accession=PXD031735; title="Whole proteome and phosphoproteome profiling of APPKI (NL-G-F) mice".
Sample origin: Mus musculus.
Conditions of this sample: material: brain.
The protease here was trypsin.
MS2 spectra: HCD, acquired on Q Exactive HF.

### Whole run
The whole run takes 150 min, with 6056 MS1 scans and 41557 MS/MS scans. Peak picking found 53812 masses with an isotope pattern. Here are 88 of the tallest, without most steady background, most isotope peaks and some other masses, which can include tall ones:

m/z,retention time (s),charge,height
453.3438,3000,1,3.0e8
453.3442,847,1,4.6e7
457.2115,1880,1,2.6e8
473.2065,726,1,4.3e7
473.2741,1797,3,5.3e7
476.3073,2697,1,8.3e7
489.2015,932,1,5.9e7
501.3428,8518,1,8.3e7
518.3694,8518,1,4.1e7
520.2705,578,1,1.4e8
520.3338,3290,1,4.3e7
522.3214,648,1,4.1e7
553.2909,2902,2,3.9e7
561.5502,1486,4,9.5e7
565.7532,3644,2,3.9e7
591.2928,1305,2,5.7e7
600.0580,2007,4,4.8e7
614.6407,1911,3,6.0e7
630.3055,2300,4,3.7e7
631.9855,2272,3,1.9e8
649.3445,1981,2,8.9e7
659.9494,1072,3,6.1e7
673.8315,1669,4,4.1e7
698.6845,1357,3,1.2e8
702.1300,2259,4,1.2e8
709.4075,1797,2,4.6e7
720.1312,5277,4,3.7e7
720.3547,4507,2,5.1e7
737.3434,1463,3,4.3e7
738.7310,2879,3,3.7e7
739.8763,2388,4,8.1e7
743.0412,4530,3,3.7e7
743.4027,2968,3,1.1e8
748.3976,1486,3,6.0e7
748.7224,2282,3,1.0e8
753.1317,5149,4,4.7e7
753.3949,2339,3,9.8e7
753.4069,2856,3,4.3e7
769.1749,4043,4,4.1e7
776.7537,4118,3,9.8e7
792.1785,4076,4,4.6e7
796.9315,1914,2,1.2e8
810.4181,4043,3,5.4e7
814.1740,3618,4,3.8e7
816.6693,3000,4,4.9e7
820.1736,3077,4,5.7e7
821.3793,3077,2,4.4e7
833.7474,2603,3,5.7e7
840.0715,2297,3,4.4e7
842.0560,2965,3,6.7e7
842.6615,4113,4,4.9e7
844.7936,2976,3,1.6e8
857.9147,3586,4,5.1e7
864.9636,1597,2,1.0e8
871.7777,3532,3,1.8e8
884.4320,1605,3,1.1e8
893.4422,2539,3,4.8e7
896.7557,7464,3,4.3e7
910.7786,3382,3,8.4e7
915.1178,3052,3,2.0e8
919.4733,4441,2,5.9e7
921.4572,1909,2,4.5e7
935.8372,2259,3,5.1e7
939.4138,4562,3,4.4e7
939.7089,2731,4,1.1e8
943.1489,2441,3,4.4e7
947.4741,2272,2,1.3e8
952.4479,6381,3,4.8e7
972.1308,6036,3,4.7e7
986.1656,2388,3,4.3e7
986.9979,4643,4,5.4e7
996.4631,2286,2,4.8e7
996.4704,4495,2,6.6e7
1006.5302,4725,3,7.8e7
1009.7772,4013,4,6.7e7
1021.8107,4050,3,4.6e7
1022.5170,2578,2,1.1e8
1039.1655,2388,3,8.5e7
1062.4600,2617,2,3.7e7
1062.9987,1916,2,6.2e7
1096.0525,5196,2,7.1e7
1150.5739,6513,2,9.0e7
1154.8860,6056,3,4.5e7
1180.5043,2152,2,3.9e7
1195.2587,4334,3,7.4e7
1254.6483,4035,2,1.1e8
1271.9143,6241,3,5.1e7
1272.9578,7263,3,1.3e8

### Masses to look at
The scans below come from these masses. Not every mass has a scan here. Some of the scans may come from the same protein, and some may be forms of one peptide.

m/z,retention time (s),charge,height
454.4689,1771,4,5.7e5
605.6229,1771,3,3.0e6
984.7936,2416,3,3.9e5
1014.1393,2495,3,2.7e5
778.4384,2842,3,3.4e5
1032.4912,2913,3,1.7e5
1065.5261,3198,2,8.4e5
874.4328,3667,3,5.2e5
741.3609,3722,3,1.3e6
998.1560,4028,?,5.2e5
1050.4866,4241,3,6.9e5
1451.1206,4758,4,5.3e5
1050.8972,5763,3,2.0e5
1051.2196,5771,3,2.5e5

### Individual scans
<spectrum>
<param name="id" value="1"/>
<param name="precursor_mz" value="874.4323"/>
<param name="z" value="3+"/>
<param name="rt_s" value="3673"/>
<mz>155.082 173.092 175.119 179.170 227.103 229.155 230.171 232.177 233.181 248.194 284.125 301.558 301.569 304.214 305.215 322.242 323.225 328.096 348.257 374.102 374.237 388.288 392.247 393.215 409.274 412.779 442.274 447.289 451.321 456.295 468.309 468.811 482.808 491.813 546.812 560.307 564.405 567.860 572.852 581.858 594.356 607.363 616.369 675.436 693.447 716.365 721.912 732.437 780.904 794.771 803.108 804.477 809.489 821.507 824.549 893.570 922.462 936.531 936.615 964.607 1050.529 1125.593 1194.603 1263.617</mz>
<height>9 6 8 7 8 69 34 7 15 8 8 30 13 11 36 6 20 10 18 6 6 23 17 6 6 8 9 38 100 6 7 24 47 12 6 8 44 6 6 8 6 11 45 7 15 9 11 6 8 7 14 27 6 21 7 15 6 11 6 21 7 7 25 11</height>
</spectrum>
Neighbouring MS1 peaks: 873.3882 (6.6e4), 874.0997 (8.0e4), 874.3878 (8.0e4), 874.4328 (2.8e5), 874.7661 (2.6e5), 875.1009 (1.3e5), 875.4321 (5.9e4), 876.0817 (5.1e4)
Ranking:
1. [+304.2071]-SK[+304.2071]S[+79.9663]APTS[+79.9663]PC[+58.0055]DQELK[+304.2071] (confidence 85%)
From: Protein kinase C epsilon type (Prkce, P16054)
Ions assigned:
* 305.215 = cleaved tag
* 374.102 = int(PC[+58.0055]D)
* 392.247 = b1+
* 412.779 = b2++
* 447.289 = b3-H3PO4++
* 451.321 = y1+
* 482.808 = b4-H3PO4++
* 564.405 = y2+
* 581.858 = b6-H3PO4++
* 675.436 = y3-H2O+
* 693.447 = y3+
* 804.477 = y4-NH3+
* 821.507 = y4+
* 824.549 = b2+
* 893.570 = b3-H3PO4+
* 936.531 = y5+
* 964.607 = b4-H3PO4+
* 1194.603 = y7+
* 1263.617 = y8-H3PO4+

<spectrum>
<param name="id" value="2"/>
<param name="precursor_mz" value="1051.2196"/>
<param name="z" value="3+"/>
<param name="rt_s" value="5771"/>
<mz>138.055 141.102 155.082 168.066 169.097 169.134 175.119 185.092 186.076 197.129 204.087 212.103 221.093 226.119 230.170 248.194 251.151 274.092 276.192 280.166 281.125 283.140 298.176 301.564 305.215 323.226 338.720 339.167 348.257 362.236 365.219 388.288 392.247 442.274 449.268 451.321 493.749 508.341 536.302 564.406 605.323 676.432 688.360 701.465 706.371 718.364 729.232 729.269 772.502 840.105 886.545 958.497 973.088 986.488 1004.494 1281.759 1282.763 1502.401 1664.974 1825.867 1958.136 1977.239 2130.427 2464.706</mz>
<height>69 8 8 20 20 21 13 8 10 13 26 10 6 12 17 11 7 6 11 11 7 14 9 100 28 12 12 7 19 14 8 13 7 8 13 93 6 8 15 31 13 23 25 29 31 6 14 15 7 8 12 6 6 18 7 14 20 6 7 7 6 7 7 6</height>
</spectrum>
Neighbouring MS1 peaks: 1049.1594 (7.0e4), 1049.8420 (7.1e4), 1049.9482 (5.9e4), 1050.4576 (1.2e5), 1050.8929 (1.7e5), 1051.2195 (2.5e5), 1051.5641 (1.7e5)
Ranking:
1. [TMTpro]-GSSS[Phospho]TPNSPVTSPALTPGQ[Deamidated]INAHLK[TMTpro] isolated at M+1 (confidence 25%)
2. [TMTpro]-GSSST[Phospho]PNSPVTSPALTPGQINAHLK[TMTpro] isolated at M+2 (confidence 25%)
3. [TMTpro]-GSSS[Phospho]TPNSPVTSPALTPGQINAHLK[TMTpro] isolated at M+2 (confidence 15%)
4. [TMTpro]-GSSSTPNS[Phospho]PVTSPALTPGQINAHLK[TMTpro] isolated at M+2 (confidence 15%)
From: Inactive tyrosine-protein kinase PEAK1 (Peak1, Q69Z38), if the peptide is right
Ions assigned (first sequence):
* 280.166 = int(PVT-H2O)
* 298.176 = int(PVT)
* 305.215 = cleaved tag
* 362.236 = b1+
* 449.268 = b2+
* 451.321 = y1+
* 536.302 = b3+
* 564.406 = y2+
* 605.323 = b4-H3PO4+
* 701.465 = y3+
* 706.371 = b5-H3PO4+
* 772.502 = y4+
* 886.545 = y5+
* 1004.494 = b8-H3PO4+
* 1664.974 = y13+

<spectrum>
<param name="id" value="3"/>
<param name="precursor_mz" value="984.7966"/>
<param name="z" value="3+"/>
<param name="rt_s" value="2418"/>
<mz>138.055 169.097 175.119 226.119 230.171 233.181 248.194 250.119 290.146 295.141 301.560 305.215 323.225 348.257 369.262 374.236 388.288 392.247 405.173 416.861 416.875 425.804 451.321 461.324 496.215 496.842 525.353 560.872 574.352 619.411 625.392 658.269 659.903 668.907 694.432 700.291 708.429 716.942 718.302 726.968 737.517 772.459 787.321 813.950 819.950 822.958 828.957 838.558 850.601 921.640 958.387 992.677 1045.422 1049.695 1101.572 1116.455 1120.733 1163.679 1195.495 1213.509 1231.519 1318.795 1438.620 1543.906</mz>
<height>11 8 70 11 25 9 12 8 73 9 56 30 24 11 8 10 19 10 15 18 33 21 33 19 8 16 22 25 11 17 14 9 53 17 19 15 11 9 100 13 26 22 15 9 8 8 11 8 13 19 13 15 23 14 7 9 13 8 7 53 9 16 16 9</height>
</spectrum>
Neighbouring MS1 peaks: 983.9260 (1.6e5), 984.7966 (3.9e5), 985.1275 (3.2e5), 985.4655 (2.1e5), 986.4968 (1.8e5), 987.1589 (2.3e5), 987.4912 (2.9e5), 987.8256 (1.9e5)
Ranking:
1. [TMTpro]-K[TMTpro]LAAGAES[Phospho]PQPASGNS[Phospho]PSEDDR (confidence 98%)
From: Protein kinase C epsilon type (Prkce, P16054)
Ions assigned:
* 169.097 = int(PA)
* 175.119 = y1+
* 226.119 = int(PQ)
* 290.146 = y2+
* 305.215 = cleaved tag
* 369.262 = b1++
* 405.173 = y3+
* 425.804 = b2++
* 461.324 = b3++
* 496.842 = b4++
* 525.353 = b5++
* 560.872 = b6++
* 625.392 = b7++
* 659.903 = b8-H3PO4++
* 700.291 = y6-H2O+
* 708.429 = b9-H3PO4++
* 718.302 = y6+
* 737.517 = b1+
* 772.459 = b10-H3PO4++
* 787.321 = y7-H3PO4+
* 850.601 = b2+
* 921.640 = b3+
* 958.387 = y9-H3PO4+
* 992.677 = b4+
* 1045.422 = y10-H3PO4+
* 1049.695 = b5+
* 1116.455 = y11-H3PO4+
* 1120.733 = b6+
* 1213.509 = y12-H3PO4+
* 1318.795 = b8-H3PO4+
* 1438.620 = y14-H3PO4+
* 1543.906 = b10-H3PO4+

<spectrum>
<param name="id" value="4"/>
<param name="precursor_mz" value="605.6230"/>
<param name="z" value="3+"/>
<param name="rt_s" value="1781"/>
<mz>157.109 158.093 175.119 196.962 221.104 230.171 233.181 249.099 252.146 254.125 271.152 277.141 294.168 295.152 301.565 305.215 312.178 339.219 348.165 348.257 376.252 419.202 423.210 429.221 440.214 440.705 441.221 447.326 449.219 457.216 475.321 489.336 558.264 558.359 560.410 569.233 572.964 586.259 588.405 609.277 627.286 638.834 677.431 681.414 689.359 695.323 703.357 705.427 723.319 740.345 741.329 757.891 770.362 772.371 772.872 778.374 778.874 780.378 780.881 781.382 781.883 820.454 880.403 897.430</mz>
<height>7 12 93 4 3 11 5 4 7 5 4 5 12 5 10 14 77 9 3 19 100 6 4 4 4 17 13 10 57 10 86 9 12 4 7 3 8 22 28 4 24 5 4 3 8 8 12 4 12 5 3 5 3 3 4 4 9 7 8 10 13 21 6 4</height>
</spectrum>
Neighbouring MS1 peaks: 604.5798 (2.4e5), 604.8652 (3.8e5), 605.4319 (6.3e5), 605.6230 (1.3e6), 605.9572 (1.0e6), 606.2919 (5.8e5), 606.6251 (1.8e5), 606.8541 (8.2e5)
Ranking:
1. [TMTpro]-ALS[Phospho]FDNRGEEHR (confidence 99%)
From: Protein kinase C epsilon type (Prkce, P16054)
Ions assigned:
* 157.109 = y1-H2O+
* 158.093 = y1-NH3+
* 175.119 = y1+
* 271.152 = int(NR)
* 294.168 = y2-H2O+
* 295.152 = y2-NH3+
* 305.215 = cleaved tag
* 312.178 = y2+
* 348.257 = a1+
* 376.252 = b1+
* 423.210 = y3-H2O+
* 440.214 = y7-H2O++
* 440.705 = y7-NH3++
* 441.221 = y3+
* 449.219 = y7++
* 457.216 = int(NRGE)
* 489.336 = b2+
* 558.359 = b3-H3PO4+
* 572.964 = precursor-H3PO4+++
* 609.277 = y5-H2O+
* 627.286 = y5+
* 638.834 = b9-H3PO4++
* 703.357 = b10-H3PO4++
* 705.427 = b4-H3PO4+
* 820.454 = b5-H3PO4+
* 880.403 = y7-NH3+
* 897.430 = y7+

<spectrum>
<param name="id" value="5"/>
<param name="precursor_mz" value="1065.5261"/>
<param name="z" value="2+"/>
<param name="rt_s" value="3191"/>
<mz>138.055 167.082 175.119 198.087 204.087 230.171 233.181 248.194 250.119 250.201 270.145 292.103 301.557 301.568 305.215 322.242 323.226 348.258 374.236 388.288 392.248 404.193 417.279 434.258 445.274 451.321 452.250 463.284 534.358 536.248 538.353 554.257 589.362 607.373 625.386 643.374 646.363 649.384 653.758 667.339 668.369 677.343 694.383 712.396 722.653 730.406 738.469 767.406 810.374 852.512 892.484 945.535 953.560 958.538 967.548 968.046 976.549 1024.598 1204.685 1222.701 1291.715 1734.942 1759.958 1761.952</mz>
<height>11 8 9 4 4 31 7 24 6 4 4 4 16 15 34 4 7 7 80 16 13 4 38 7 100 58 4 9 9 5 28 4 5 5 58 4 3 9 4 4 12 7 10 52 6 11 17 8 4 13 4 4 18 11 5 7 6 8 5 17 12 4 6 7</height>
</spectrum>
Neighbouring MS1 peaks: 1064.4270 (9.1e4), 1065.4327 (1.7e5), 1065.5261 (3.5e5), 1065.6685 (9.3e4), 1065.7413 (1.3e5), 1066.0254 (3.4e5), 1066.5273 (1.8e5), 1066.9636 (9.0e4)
Ranking:
1. [TMTpro]-SAPT[Phospho]S[Phospho]PTATNISSK[TMTpro] (confidence 90%)
From: Inactive tyrosine-protein kinase PEAK1 (Peak1, Q69Z38)
Ions assigned:
* 270.145 = int(PTA)
* 305.215 = cleaved tag
* 392.248 = b1+
* 445.274 = b2-H2O+
* 451.321 = y1+
* 463.284 = b2+
* 538.353 = y2+
* 607.373 = y3-H2O+
* 625.386 = y3+
* 643.374 = b4-H3PO4+
* 646.363 = y10-H3PO4++
* 738.469 = y4+
* 810.374 = b5-H3PO4+
* 852.512 = y5+
* 953.560 = y6+
* 1024.598 = y7+
* 1204.685 = y9-H2O+
* 1222.701 = y9+
* 1291.715 = y10-H3PO4+

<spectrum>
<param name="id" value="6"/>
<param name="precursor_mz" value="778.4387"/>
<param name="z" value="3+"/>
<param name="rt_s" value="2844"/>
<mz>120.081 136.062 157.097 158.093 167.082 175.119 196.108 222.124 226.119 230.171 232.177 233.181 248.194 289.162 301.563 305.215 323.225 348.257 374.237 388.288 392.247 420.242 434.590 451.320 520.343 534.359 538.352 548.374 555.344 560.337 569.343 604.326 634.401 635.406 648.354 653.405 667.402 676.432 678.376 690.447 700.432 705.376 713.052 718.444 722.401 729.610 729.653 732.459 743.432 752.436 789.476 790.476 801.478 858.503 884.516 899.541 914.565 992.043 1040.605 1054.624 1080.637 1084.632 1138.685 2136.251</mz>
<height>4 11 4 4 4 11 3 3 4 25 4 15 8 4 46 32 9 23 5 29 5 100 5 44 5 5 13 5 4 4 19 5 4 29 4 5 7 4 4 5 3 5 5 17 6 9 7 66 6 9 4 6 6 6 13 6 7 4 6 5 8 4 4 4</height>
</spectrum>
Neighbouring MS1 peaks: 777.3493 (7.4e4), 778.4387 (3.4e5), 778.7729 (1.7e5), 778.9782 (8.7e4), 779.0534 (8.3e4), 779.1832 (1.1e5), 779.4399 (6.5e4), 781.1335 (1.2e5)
Ranking:
1. [TMTpro]-DPSTK[TMTpro]PVTS[Phospho]PPSK[TMTpro] (confidence 95%)
2. [TMTpro]-DPSTK[TMTpro]PVT[Phospho]SPPSK[TMTpro] (confidence 5%)
Same sequence; the site is what is uncertain.
From: Inactive tyrosine-protein kinase PEAK1 (Peak1, Q69Z38)
Ions assigned (first sequence):
* 305.215 = cleaved tag
* 392.247 = a1+
* 420.242 = b1+
* 451.320 = y1+
* 520.343 = y2-H2O+
* 534.359 = int(TK[TMTpro])
* 538.352 = y2+
* 560.337 = b5-H2O++
* 569.343 = b5++
* 604.326 = b3+
* 635.406 = y3+
* 667.402 = b7++
* 705.376 = b4+
* 718.444 = int(PSTK[TMTpro])
* 732.459 = y4+
* 752.436 = b9-H3PO4++
* 801.478 = y5-H3PO4+
* 914.565 = int(PSTK[TMTpro]PV)

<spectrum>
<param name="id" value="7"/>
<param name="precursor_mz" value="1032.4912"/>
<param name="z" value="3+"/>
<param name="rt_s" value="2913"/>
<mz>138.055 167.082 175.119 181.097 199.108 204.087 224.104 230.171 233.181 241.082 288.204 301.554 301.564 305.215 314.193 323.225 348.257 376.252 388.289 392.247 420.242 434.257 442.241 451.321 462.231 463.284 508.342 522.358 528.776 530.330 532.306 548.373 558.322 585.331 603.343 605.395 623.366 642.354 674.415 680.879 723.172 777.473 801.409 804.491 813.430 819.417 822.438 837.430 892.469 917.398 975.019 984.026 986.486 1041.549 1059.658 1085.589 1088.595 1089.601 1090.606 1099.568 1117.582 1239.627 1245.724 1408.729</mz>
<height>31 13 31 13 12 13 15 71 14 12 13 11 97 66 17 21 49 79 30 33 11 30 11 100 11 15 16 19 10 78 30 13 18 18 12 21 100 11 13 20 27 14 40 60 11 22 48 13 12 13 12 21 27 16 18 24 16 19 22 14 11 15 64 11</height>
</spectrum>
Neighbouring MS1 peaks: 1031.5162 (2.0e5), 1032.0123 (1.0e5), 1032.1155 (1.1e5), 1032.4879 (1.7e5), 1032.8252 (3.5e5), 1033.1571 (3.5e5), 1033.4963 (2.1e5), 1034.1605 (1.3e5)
Ranking:
1. [TMTpro]-ASS[Phospho]ATDGQLAS[Phospho]PGENGEVRPGQAK[TMTpro] (confidence 70%)
2. [TMTpro]-ASSAT[Phospho]DGQLAS[Phospho]PGENGEVRPGQAK[TMTpro] (confidence 20%)
Same sequence; the site is what is uncertain.
From: Protein kinase C epsilon type (Prkce, P16054)
Ions assigned (first sequence):
* 305.215 = cleaved tag
* 348.257 = a1+
* 376.252 = b1+
* 442.241 = int(GEVR)
* 451.321 = y1+
* 463.284 = b2+
* 522.358 = y2+
* 530.330 = y7++
* 532.306 = b3-H3PO4+
* 603.343 = b4-H3PO4+
* 623.366 = y9++
* 804.491 = y5+
* 813.430 = y13-NH3++
* 819.417 = b6-H3PO4+
* 917.398 = b6+
* 1059.658 = y7+
* 1117.582 = b9-H3PO4+
* 1245.724 = y9+

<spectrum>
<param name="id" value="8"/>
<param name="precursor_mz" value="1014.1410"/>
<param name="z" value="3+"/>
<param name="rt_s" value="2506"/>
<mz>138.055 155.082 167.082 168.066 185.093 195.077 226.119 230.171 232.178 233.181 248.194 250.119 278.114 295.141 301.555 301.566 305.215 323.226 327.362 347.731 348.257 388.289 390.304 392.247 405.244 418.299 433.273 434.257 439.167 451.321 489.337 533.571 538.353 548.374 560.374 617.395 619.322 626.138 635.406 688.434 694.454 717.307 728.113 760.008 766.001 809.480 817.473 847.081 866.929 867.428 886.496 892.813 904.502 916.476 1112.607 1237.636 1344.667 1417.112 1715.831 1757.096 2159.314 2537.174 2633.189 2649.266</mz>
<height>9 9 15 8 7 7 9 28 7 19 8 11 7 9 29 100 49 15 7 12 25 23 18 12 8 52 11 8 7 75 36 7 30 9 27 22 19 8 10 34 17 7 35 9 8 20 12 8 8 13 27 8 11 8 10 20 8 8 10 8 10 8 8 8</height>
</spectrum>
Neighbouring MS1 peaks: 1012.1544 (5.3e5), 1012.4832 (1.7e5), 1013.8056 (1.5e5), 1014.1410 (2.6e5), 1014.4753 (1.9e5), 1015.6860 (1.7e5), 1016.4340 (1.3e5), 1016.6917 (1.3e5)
Ranking:
1. [TMTpro]-LAAGAES[Phospho]PQPASGNS[Phospho]PSEDDRSK[TMTpro] isolated at M+1 (confidence 70%)
2. [TMTpro]-LAAGAES[Phospho]PQPAS[Phospho]GNSPSEDDRSK[TMTpro] isolated at M+1 (confidence 20%)
3. [TMTpro]-LAAGAESPQPAS[Phospho]GNS[Phospho]PSEDDRSK[TMTpro] isolated at M+1 (confidence 10%)
Same sequence; the site is what is uncertain.
From: Protein kinase C epsilon type (Prkce, P16054)
Ions assigned (first sequence):
* 305.215 = cleaved tag
* 347.731 = y3++
* 390.304 = a1+
* 405.244 = y4++
* 418.299 = b1+
* 451.321 = y1+
* 489.337 = b2+
* 538.353 = y2+
* 560.374 = b3+
* 617.395 = b4+
* 619.322 = y8++
* 688.434 = b5+
* 694.454 = y3+
* 809.480 = y4+
* 817.473 = b6+
* 866.929 = y14-H3PO4++
* 867.428 = y14-H3PO4++ 13C
* 886.496 = b7-H3PO4+
* 1237.636 = y8+

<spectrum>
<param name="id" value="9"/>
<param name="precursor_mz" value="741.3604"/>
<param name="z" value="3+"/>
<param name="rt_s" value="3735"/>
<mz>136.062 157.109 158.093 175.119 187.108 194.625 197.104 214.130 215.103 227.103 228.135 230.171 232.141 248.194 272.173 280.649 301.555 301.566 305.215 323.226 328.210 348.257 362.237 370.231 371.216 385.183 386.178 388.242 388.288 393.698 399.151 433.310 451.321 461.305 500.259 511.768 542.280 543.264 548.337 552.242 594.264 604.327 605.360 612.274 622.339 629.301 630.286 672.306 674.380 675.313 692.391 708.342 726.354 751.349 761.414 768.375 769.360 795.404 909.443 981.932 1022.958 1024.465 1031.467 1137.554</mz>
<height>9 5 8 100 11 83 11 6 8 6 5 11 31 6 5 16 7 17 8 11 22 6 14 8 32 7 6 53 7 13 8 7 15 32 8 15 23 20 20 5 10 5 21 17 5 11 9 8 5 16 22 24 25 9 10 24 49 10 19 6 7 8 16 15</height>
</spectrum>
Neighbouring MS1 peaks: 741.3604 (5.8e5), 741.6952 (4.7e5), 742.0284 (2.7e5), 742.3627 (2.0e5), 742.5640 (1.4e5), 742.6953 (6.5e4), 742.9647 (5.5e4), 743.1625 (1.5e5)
Ranking: not identified

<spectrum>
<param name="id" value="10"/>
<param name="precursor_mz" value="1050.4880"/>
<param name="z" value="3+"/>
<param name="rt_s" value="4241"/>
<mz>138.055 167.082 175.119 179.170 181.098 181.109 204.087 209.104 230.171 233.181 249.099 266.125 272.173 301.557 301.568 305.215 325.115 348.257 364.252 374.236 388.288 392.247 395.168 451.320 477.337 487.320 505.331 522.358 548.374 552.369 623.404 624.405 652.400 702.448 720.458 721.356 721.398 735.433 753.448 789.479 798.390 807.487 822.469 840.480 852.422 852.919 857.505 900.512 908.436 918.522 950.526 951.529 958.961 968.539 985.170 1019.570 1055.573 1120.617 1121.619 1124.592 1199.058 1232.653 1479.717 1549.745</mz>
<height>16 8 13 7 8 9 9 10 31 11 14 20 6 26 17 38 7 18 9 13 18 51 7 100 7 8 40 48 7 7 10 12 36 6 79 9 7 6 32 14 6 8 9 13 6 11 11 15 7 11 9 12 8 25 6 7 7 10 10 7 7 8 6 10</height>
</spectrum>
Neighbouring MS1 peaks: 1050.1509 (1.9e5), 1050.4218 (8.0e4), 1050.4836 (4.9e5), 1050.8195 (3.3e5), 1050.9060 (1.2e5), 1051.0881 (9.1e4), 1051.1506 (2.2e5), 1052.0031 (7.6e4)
Ranking:
1. [TMTpro]-SLFTSQSS[Phospho]GEGEAHQTTES[Phospho]PTAK[TMTpro] isolated at M+1 (confidence 75%)
2. [TMTpro]-SLFTSQSS[Phospho]GEGEAHQTT[Phospho]ESPTAK[TMTpro] isolated at M+1 (confidence 15%)
Same sequence; the site is what is uncertain.
From: Inactive tyrosine-protein kinase PEAK1 (Peak1, Q69Z38)
Ions assigned (first sequence):
* 181.109 = int(AH-CO)
* 209.104 = int(AH)
* 266.125 = int(HQ)
* 305.215 = cleaved tag
* 364.252 = a1+
* 392.247 = b1+
* 395.168 = int(GEAH)
* 451.320 = y1+
* 477.337 = a2+
* 487.320 = b2-H2O+
* 505.331 = b2+
* 522.358 = y2+
* 623.404 = y3+
* 624.405 = a3+
* 652.400 = b3+
* 702.448 = y4-H2O+
* 720.458 = y4+
* 735.433 = b4-H2O+
* 753.448 = b4+
* 789.479 = y5-H3PO4+
* 822.469 = b5-H2O+
* 840.480 = b5+
* 852.919 = b14-H3PO4++
* 918.522 = y6-H3PO4+
* 950.526 = b6-H2O+
* 951.529 = b6-H2O+ 13C
* 968.539 = b6+
* 1019.570 = y7-H3PO4+
* 1055.573 = b7+
* 1120.617 = y8-H3PO4+
* 1121.619 = y8-H3PO4+ 13C
* 1124.592 = b8-H3PO4+

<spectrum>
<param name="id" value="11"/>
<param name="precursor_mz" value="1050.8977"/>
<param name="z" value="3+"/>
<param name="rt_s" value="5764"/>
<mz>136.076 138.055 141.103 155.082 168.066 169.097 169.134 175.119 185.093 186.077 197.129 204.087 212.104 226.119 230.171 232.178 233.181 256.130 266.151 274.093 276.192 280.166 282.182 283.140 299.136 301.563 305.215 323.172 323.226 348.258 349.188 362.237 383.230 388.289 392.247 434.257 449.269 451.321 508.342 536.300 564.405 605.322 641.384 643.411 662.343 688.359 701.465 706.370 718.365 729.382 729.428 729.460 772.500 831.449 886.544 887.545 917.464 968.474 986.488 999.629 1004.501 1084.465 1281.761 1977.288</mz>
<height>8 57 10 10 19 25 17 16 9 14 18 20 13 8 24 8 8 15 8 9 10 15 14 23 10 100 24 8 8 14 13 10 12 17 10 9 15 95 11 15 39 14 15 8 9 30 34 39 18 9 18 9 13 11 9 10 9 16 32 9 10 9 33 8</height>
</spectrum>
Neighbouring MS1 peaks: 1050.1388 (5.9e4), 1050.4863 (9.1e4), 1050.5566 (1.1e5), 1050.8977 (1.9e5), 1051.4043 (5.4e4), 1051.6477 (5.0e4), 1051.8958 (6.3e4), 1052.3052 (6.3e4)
Ranking:
1. [TMTpro]-GSSST[Phospho]PNSPVTSPALTPGQINAHLK[TMTpro] isolated at M+1 (confidence 55%)
2. [TMTpro]-GSSS[Phospho]TPNSPVTSPALTPGQINAHLK[TMTpro] isolated at M+1 (confidence 35%)
Same sequence; the site is what is uncertain.
From: Inactive tyrosine-protein kinase PEAK1 (Peak1, Q69Z38)
Ions assigned (first sequence):
* 256.130 = int(SPA)
* 282.182 = int(PAL)
* 283.140 = int(PGQ)
* 299.136 = int(PNS)
* 305.215 = cleaved tag
* 362.237 = b1+
* 383.230 = int(PALT)
* 449.269 = b2+
* 451.321 = y1+
* 536.300 = b3+
* 564.405 = y2+
* 605.322 = b4-H2O+
* 641.384 = y9++
* 701.465 = y3+
* 706.370 = b5-H3PO4+
* 772.500 = y4+
* 886.544 = y5+
* 887.545 = y5+ 13C
* 917.464 = b7-H3PO4+
* 999.629 = y6+
* 1004.501 = b8-H3PO4+
* 1084.465 = b8-H2O+
* 1281.761 = y9+

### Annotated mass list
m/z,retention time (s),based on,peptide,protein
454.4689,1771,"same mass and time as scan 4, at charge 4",[TMTpro]-ALS[Phospho]FDNRGEEHR,Prkce
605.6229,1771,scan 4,[TMTpro]-ALS[Phospho]FDNRGEEHR,Prkce
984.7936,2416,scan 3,[TMTpro]-K[TMTpro]LAAGAES[Phospho]PQPASGNS[Phospho]PSEDDR,Prkce
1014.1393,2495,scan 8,[TMTpro]-LAAGAES[Phospho]PQPASGNS[Phospho]PSEDDRSK[TMTpro] isolated at M+1 (site uncertain),Prkce
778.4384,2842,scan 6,[TMTpro]-DPSTK[TMTpro]PVTS[Phospho]PPSK[TMTpro] (site uncertain),Peak1
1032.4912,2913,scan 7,[TMTpro]-ASS[Phospho]ATDGQLAS[Phospho]PGENGEVRPGQAK[TMTpro] (site uncertain),Prkce
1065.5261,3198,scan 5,[TMTpro]-SAPT[Phospho]S[Phospho]PTATNISSK[TMTpro],Peak1
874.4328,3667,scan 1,[+304.2071]-SK[+304.2071]S[+79.9663]APTS[+79.9663]PC[+58.0055]DQELK[+304.2071],Prkce
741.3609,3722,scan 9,unknown,-
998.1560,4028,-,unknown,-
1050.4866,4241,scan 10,[TMTpro]-SLFTSQSS[Phospho]GEGEAHQTTES[Phospho]PTAK[TMTpro] isolated at M+1 (site uncertain),Peak1
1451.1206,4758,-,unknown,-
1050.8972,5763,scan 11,[TMTpro]-GSSST[Phospho]PNSPVTSPALTPGQINAHLK[TMTpro] isolated at M+1 (site uncertain),Peak1
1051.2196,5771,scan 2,[TMTpro]-GSSS[Phospho]TPNSPVTSPALTPGQ[Deamidated]INAHLK[TMTpro] isolated at M+1 (only a guess),"Peak1, if the peptide is right"

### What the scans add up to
- Scans 1, 3, 4, 7 and 8: 5 peptides of Protein kinase C epsilon type (Prkce, P16054). These scans cover residues 322-357 and 366-401 of its 737 residues.
- Scans 5, 6, 10 and 11: 4 peptides of Inactive tyrosine-protein kinase PEAK1 (Peak1, Q69Z38). These scans cover residues 497-521, 565-578, 818-840 and 844-856 of its 1735 residues. Scan 2 may belong here too.